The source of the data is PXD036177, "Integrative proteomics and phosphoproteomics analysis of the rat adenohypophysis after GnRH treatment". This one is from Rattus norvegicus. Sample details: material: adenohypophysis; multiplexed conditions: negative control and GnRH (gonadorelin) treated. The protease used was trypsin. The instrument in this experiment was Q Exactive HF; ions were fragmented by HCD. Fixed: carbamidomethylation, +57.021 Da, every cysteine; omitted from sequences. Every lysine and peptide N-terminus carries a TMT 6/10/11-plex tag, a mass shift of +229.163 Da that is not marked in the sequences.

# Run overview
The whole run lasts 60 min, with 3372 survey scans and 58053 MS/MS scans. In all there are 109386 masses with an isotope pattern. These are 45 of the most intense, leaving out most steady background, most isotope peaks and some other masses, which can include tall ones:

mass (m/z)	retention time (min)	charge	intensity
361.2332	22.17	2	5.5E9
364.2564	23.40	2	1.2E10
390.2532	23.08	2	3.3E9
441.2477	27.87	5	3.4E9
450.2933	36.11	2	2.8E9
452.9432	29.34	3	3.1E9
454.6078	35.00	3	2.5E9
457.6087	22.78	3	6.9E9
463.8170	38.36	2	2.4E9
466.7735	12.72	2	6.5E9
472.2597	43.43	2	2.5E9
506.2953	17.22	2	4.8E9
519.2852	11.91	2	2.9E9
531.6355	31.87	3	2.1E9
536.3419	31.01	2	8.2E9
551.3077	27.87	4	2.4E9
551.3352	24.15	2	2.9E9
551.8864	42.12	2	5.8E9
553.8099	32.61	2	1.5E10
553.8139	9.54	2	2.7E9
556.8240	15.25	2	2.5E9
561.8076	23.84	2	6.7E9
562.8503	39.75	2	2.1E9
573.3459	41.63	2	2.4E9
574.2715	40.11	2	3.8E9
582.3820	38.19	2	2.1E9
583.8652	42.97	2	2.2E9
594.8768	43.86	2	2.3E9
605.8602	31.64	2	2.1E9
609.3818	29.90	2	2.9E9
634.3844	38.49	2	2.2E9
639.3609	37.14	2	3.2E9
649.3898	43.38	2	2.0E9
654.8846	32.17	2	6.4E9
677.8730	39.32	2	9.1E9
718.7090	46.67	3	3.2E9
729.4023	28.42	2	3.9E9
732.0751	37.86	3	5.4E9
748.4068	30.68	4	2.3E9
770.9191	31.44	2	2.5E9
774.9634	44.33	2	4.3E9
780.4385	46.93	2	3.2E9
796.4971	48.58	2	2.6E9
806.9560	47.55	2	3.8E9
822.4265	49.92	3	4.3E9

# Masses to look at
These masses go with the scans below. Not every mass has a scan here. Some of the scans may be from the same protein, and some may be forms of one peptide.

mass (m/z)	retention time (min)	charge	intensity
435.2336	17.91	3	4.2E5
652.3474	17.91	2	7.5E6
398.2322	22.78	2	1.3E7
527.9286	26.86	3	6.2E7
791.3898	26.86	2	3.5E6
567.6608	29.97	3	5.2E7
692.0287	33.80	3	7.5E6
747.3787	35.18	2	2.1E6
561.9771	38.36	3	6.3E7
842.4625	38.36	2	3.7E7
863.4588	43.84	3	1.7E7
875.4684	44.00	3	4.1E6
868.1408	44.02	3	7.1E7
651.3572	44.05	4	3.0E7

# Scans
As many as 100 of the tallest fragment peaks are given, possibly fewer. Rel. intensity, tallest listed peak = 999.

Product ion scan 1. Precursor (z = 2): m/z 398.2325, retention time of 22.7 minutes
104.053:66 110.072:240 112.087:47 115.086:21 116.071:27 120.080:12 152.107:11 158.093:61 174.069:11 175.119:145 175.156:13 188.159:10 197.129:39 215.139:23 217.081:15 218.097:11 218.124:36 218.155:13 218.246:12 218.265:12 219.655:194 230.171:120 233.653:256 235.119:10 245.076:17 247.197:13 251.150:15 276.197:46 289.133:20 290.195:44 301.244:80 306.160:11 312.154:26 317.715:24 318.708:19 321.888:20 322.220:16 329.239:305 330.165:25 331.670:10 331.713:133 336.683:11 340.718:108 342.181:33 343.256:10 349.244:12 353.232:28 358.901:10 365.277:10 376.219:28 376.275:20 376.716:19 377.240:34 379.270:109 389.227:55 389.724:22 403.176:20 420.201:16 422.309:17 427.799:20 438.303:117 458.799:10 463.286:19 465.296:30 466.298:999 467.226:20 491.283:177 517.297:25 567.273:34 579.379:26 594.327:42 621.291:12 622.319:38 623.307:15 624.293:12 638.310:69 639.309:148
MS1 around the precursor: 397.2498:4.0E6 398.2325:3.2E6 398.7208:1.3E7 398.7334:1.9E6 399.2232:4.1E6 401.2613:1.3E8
Best hit: unknown

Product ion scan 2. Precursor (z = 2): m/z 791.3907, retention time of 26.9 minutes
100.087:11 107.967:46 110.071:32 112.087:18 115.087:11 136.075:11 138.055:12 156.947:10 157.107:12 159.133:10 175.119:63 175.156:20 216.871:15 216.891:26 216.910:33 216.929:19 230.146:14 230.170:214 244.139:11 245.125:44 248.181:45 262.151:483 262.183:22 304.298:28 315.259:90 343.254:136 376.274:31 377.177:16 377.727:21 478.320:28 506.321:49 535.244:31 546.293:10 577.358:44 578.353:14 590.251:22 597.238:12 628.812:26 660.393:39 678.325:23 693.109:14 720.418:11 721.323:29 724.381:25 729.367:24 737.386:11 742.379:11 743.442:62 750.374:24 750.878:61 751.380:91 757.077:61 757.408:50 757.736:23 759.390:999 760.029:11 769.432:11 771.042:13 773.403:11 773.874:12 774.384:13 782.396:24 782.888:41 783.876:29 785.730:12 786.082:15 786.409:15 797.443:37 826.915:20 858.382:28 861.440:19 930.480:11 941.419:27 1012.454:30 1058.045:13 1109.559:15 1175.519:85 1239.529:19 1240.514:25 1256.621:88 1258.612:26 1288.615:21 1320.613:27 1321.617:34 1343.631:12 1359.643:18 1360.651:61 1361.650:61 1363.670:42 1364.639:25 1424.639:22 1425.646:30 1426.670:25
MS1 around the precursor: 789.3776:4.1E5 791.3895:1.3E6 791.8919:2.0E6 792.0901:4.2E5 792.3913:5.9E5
Best hit: IYAM(ox)HWGTDSR
Match confidence: very strong, 99%
Not ruled out: -
Protein: Guanine nucleotide-binding protein G(I)/G(S)/G(T) subunit beta-1 (Gnb1, P54311) (or a close relative)
Assignments: 110.07 [imm(H)], 112.09 [imm(R-NH3)], 136.08 [imm(Y)], 157.11 [y(1)-H2O+], 175.12 [y(1)+], 230.17 [tag ion], 244.14 [y(2)-H2O+], 245.13 [y(2)-NH3+], 262.15 [y(2)+], 315.26 [a(1)+], 343.25 [b(1)+], 377.18 [y(3)+], 478.32 [a(2)+], 506.32 [b(2)+], 535.24 [y(5)+], 577.36 [b(3)+], 660.39 [b(4)-CH4SO+], 721.32 [y(6)+], 724.38 [b(4)+], 759.39 [precursor-CH4SO++], 782.40 [precursor-H2O++], 782.89 [precursor-NH3++], 858.38 [y(7)+], 861.44 [b(5)+], 941.42 [y(8)-CH4SO+], 1012.45 [y(9)-CH4SO+], 1175.52 [y(10)-CH4SO+], 1239.53 [y(10)+], 1256.62 [b(9)-CH4SO+], 1320.61 [b(9)+], 1321.62 [b(9)+ 13C]

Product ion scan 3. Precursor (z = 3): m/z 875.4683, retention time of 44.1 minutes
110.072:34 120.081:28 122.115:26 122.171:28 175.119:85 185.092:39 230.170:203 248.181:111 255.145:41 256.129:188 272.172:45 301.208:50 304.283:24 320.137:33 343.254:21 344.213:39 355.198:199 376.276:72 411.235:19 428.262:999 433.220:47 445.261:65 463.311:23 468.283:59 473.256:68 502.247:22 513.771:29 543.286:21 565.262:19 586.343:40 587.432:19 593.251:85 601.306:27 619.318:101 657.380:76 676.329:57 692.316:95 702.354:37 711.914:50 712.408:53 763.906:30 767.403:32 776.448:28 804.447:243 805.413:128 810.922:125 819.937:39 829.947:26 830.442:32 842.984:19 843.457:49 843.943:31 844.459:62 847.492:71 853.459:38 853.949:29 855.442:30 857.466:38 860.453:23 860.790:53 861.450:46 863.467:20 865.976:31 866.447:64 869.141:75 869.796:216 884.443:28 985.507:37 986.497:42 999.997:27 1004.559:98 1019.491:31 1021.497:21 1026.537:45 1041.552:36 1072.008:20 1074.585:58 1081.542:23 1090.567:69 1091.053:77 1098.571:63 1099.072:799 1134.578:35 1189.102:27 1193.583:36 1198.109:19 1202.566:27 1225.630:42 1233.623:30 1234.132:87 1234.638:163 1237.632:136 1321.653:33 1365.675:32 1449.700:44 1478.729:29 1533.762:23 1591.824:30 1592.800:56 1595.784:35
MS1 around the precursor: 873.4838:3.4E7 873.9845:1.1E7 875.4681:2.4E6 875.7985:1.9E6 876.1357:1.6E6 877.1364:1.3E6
Best hit: KACADATLSQITNNIDPVGR, carrying a sodium ion in place of a proton (+21.982 Da) at an undetermined site
Match confidence: weak, 40%
Not ruled out: -
Protein: Guanine nucleotide-binding protein G(I)/G(S)/G(T) subunit beta-1 (Gnb1, P54311), if the peptide is right
Assignments: 175.12 [y(1)+], 230.17 [tag ion], 411.24 [y(4)-NH3+], 428.26 [y(4)+], 445.26 [b(4)++], 513.77 [b(5)++], 543.29 [y(5)+], 587.43 [b(1)+], 763.91 [b(10)++], 866.45 [y(8)-H2O+], 869.80 [precursor-NH3+++], 884.44 [y(8)+], 985.51 [y(9)+], 1019.49 [y(19)++], 1026.54 [b(5)+], 1041.55 [b(15)++], 1081.54 [y(10)-NH3+], 1090.57 [b(16)-NH3++], 1098.57 [y(10)+], 1099.07 [b(16)++], 1225.63 [b(19)++]

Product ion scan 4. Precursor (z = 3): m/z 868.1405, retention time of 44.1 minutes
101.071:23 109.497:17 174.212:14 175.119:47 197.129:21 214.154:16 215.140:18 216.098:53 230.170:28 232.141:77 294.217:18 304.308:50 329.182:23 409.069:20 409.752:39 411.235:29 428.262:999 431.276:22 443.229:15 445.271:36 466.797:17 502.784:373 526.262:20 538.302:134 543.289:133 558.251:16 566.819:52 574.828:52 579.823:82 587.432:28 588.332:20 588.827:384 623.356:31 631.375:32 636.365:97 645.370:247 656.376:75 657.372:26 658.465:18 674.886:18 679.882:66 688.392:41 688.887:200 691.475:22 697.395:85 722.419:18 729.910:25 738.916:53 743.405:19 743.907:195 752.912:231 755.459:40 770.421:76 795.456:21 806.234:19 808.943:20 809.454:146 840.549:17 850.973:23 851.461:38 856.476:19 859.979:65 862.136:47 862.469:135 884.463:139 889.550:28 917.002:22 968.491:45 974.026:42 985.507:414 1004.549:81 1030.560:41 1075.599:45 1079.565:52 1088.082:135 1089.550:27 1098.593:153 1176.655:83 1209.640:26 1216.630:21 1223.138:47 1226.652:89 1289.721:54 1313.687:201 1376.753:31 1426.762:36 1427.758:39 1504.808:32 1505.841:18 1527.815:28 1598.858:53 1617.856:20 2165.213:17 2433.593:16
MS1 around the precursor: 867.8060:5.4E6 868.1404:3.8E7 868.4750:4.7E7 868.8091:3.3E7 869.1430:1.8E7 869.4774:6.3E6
Best hit: KACADATLSQITNNIDPVGR
Match confidence: very strong, 99%
Not ruled out: -
Protein: Guanine nucleotide-binding protein G(I)/G(S)/G(T) subunit beta-1 (Gnb1, P54311)
Assignments: 101.07 [imm(Q)], 175.12 [y(1)+], 197.13 [internal PV], 215.14 [internal TL], 216.10 [internal SQ], 230.17 [tag ion], 232.14 [y(2)+], 294.22 [b(1)++], 329.18 [internal LSQ], 409.75 [b(3)++], 411.24 [y(4)-NH3+], 428.26 [y(4)+], 443.23 [internal ITNN], 445.27 [b(4)++], 502.78 [b(5)++], 526.26 [y(5)-NH3+], 538.30 [b(6)++], 543.29 [y(5)+], 579.82 [b(7)-H2O++], 587.43 [b(1)+], 588.83 [b(7)++], 636.37 [b(8)-H2O++], 645.37 [b(8)++], 656.38 [y(6)+], 658.47 [b(2)+], 679.88 [b(9)-H2O++], 688.89 [b(9)++], 743.91 [b(10)-H2O++], 752.91 [b(10)++], 770.42 [y(7)+], 809.45 [b(11)++], 850.97 [b(12)-H2O++], 851.46 [b(12)-NH3++], 859.98 [b(12)++], 862.14 [precursor-H2O+++], 862.47 [precursor-NH3+++], 884.46 [y(8)+], 917.00 [b(13)++], 968.49 [y(9)-NH3+], 974.03 [b(14)++], 985.51 [y(9)+], 1004.55 [b(5)+], 1030.56 [b(15)++], 1075.60 [b(6)+], 1079.57 [b(16)-NH3++], 1088.08 [b(16)++], 1098.59 [y(10)+], 1176.66 [b(7)+], 1209.64 [y(11)-NH3+], 1226.65 [y(11)+], 1289.72 [b(8)+], 1313.69 [y(12)+], 1376.75 [b(9)+], 1426.76 [y(13)+], 1427.76 [y(13)+ 13C], 1504.81 [b(10)+], 1527.82 [y(14)+], 1598.86 [y(15)+]

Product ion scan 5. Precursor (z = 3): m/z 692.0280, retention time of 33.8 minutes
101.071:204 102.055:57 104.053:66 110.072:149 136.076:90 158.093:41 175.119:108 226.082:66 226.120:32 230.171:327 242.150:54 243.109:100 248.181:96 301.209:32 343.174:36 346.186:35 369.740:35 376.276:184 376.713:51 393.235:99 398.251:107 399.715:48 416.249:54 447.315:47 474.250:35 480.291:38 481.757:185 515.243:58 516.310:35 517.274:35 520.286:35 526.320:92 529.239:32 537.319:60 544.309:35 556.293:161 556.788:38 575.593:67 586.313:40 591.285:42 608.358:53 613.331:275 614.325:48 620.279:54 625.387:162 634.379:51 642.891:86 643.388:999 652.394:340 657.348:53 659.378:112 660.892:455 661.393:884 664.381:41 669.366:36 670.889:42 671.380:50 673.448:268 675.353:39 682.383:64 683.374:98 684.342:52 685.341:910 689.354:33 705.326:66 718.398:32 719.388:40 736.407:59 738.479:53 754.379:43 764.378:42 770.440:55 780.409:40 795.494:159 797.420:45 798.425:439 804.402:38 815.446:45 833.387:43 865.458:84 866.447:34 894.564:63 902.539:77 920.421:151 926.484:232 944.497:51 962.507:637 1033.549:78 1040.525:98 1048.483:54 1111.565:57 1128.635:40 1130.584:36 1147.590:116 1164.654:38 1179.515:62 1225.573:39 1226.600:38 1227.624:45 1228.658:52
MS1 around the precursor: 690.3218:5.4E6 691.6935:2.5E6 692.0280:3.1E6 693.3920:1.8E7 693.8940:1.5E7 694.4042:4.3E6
Best hit: APQVIGVMQSQNSSAGNR isolated at M+1
Match confidence: strong, 90%
Not ruled out: -
Protein: Cleavage and polyadenylation specificity factor subunit 4 (Cpsf4, Q5FVR7)
Assignments: 101.07 [imm(Q)], 104.05 [imm(M)], 158.09 [y(1)-NH3+], 175.12 [y(1)+], 230.17 [tag ion], 301.21 [b(1)+], 346.19 [y(3)+], 526.32 [b(3)+], 591.29 [y(6)+], 608.36 [b(4)-NH3+], 625.39 [b(4)+], 705.33 [y(7)+], 738.48 [b(5)+], 795.49 [b(6)+], 833.39 [y(8)+], 894.56 [b(7)+], 920.42 [y(9)+], 1048.48 [y(10)+], 1179.52 [y(11)+]

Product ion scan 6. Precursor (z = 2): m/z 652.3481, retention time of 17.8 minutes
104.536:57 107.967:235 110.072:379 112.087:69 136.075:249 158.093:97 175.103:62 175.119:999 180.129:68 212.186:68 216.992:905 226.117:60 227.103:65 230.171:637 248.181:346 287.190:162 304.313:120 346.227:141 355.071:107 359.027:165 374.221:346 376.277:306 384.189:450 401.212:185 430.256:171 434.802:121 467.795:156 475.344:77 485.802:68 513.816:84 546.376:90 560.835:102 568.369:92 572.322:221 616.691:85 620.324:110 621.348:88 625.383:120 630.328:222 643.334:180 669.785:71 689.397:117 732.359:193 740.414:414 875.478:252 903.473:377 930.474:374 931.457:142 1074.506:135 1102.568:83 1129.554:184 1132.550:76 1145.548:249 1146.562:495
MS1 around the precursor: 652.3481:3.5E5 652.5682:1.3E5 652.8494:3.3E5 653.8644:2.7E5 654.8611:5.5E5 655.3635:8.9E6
Best hit: GSPTPAYPER
Match confidence: very strong, 99%
Not ruled out: -
Protein: Family with sequence similarity 83, member H (Fam83h, A0A0G2K8J4)
Assignments: 112.09 [imm(R-NH3)], 136.08 [imm(Y)], 158.09 [y(1)-NH3+], 175.12 [y(1)+], 230.17 [tag ion], 287.19 [b(1)+], 346.23 [a(2)+], 374.22 [b(2)+], 384.19 [y(3)-NH3+], 401.21 [y(3)+], 572.32 [b(4)+], 643.33 [precursor-H2O++], 732.36 [y(6)+], 740.41 [b(6)+], 875.48 [a(7)+], 903.47 [b(7)+], 930.47 [y(8)+], 1129.55 [b(9)+]

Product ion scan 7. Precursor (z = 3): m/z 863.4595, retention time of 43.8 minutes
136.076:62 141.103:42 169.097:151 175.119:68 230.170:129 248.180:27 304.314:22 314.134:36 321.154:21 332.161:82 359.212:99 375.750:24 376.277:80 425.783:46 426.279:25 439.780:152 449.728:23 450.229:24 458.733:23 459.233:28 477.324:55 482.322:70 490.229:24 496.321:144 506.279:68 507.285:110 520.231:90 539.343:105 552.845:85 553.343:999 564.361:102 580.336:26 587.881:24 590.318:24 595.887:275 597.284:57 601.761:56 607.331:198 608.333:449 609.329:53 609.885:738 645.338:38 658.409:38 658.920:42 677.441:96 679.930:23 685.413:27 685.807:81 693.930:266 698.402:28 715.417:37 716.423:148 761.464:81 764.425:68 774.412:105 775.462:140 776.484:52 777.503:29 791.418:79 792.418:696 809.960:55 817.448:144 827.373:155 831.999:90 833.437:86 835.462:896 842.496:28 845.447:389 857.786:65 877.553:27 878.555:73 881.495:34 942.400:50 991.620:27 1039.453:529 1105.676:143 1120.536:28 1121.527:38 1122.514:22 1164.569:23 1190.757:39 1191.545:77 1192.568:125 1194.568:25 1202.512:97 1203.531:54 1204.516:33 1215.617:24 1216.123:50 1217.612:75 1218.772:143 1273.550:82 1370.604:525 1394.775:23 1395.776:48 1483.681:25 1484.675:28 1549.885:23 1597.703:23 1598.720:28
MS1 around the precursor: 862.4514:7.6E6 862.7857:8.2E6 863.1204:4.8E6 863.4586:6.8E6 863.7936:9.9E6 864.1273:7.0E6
Best hit: KYQLNLPAYPDTECVYR
Match confidence: very strong, 99%
Not ruled out: -
Protein: NAD(P)H-hydrate epimerase (Naxe, B0BNM1)
Assignments: 136.08 [imm(Y)], 141.10 [internal PA-CO], 169.10 [internal PA], 175.12 [y(1)+], 230.17 [tag ion], 314.13 [internal PDT], 321.15 [y(2)-NH3+], 332.16 [internal PAY], 375.75 [b(2)++], 439.78 [b(3)++], 496.32 [b(4)++], 520.23 [y(8)++], 553.34 [b(5)++], 597.28 [y(4)+], 601.76 [y(9)++], 609.89 [b(6)++], 658.41 [b(7)++], 685.41 [b(8)-NH3++], 685.81 [y(11)++], 693.93 [b(8)++], 775.46 [b(9)++], 827.37 [y(6)+], 857.79 [precursor-NH3+++], 878.56 [b(3)+], 881.50 [b(11)++], 942.40 [y(7)+], 1039.45 [y(8)+], 1105.68 [b(5)+], 1202.51 [y(9)+], 1218.77 [b(6)+], 1273.55 [y(10)+], 1370.60 [y(11)+], 1483.68 [y(12)+], 1484.68 [y(12)+ 13C]
Probably co-isolated: AASADSTTEGAPTDGFTVLSTK (3+, m/z 862.45): 376.28 [y(1)+], 477.32 [y(2)+], 645.34 [b(5)+], 677.44 [y(4)+], 877.55 [y(6)+], 1120.54 [b(10)+], 1394.78 [y(11)+]

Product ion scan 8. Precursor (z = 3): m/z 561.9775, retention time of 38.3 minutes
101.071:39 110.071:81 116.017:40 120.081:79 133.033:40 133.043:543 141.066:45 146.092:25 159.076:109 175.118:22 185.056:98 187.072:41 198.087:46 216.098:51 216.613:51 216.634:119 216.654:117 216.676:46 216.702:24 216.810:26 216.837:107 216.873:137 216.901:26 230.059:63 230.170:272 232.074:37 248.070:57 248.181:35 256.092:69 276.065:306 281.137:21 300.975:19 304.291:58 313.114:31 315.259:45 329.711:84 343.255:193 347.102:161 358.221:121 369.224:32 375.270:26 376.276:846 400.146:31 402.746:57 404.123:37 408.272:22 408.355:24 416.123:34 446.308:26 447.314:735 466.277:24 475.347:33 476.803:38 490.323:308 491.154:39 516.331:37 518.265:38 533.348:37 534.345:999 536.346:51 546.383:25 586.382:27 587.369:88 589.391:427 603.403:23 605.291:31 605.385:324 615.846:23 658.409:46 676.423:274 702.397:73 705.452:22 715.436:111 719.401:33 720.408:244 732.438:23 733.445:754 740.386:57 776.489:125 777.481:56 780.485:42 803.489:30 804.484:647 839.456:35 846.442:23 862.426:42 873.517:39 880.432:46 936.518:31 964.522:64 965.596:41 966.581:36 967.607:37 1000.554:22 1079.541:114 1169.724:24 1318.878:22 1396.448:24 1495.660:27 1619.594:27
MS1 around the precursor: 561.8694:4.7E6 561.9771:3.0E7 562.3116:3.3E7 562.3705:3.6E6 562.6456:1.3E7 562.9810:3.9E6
Best hit: LFVSGACDASAK
Match confidence: very strong, 99%
Not ruled out: -
Protein: Guanine nucleotide-binding protein G(I)/G(S)/G(T) subunit beta-1 (Gnb1, P54311)
Assignments: 120.08 [imm(F)], 133.04 [imm(C(cam))], 141.07 [internal AS-H2O], 159.08 [internal AS], 187.07 [internal DA], 198.09 [internal SGA-H2O], 216.10 [internal SGA], 230.17 [tag ion], 232.07 [internal AC], 248.07 [internal CD-CO], 276.07 [internal CD], 315.26 [a(1)+], 343.26 [b(1)+], 347.10 [internal ACD], 376.28 [y(1)+], 404.12 [internal GACD], 447.31 [y(2)+], 490.32 [b(2)+], 516.33 [y(3)-H2O+], 534.35 [y(3)+], 587.37 [y(4)-H2O+], 589.39 [b(3)+], 605.39 [y(4)+], 658.41 [b(4)-H2O+], 676.42 [b(4)+], 702.40 [y(5)-H2O+], 705.45 [a(5)+], 715.44 [b(5)-H2O+], 720.41 [y(5)+], 733.45 [b(5)+], 776.49 [a(6)+], 804.48 [b(6)+], 862.43 [y(6)-H2O+], 936.52 [a(7)+], 964.52 [b(7)+], 1079.54 [b(8)+]

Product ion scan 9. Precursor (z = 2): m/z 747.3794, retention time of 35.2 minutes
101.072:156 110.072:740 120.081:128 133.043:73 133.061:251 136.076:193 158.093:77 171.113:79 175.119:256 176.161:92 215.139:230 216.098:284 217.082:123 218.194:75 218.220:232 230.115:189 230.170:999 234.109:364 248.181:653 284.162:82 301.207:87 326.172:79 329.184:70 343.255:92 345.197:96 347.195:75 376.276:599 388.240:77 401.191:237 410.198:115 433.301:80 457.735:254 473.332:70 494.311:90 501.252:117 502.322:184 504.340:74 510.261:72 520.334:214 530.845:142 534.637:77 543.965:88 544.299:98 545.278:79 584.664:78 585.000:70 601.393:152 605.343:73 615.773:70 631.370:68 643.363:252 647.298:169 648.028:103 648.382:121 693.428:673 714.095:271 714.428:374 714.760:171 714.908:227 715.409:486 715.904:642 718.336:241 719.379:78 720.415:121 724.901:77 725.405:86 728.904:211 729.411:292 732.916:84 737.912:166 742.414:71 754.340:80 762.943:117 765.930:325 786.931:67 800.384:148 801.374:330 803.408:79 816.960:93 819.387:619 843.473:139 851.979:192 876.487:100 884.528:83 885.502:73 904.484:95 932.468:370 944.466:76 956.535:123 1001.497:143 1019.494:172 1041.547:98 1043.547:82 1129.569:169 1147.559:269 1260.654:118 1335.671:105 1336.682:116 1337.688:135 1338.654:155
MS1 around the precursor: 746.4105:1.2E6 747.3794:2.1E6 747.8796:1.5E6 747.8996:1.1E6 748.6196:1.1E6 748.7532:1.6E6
Best hit: ACADATLSQITN
Match confidence: very strong, 99%
Not ruled out: -
Protein: Guanine nucleotide-binding protein G(I)/G(S)/G(T) subunit beta-1 (Gnb1, P54311)
Assignments: 101.07 [imm(Q)], 133.04 [imm(C(cam))], 133.06 [y(1)+], 216.10 [y(2)-H2O+], 217.08 [y(2)-NH3+], 230.17 [tag ion], 234.11 [y(2)+], 301.21 [b(1)+], 329.18 [y(3)-H2O+], 347.20 [y(3)+], 647.30 [b(4)+], 718.34 [b(5)+], 801.37 [b(6)-H2O+], 819.39 [b(6)+], 932.47 [b(7)+], 944.47 [y(9)-H2O+], 1001.50 [b(8)-H2O+], 1019.49 [b(8)+], 1147.56 [b(9)+], 1260.65 [b(10)+]

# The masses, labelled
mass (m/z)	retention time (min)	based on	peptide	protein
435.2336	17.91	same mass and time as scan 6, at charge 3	GSPTPAYPER	Fam83h
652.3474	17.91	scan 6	GSPTPAYPER	Fam83h
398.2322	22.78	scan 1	unknown	-
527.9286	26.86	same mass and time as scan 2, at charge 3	IYAM(ox)HWGTDSR	Gnb1 (or a close relative)
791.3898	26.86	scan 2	IYAM(ox)HWGTDSR	Gnb1 (or a close relative)
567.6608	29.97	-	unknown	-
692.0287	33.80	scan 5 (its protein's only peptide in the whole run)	APQVIGVMQSQNSSAGNR isolated at M+1	Cpsf4 (rests on one peptide)
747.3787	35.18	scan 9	ACADATLSQITN	Gnb1
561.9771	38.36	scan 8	LFVSGACDASAK	Gnb1
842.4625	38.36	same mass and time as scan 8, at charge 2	LFVSGACDASAK	Gnb1
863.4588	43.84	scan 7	KYQLNLPAYPDTECVYR	Naxe
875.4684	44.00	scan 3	KACADATLSQITNNIDPVGR, carrying a sodium ion in place of a proton (+21.982 Da) at an undetermined site (only a guess)	Gnb1, if the peptide is right
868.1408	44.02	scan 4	KACADATLSQITNNIDPVGR	Gnb1
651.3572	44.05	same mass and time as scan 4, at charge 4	KACADATLSQITNNIDPVGR	Gnb1

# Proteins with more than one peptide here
- Scans 2, 4, 8 and 9: 4 peptides of Guanine nucleotide-binding protein G(I)/G(S)/G(T) subunit beta-1 (Gnb1, P54311). These scans cover residues 23-42, 58-68 and 198-209 of its 340 residues. 1 of the peptides could also come from a close relative. Scan 3 may belong here too.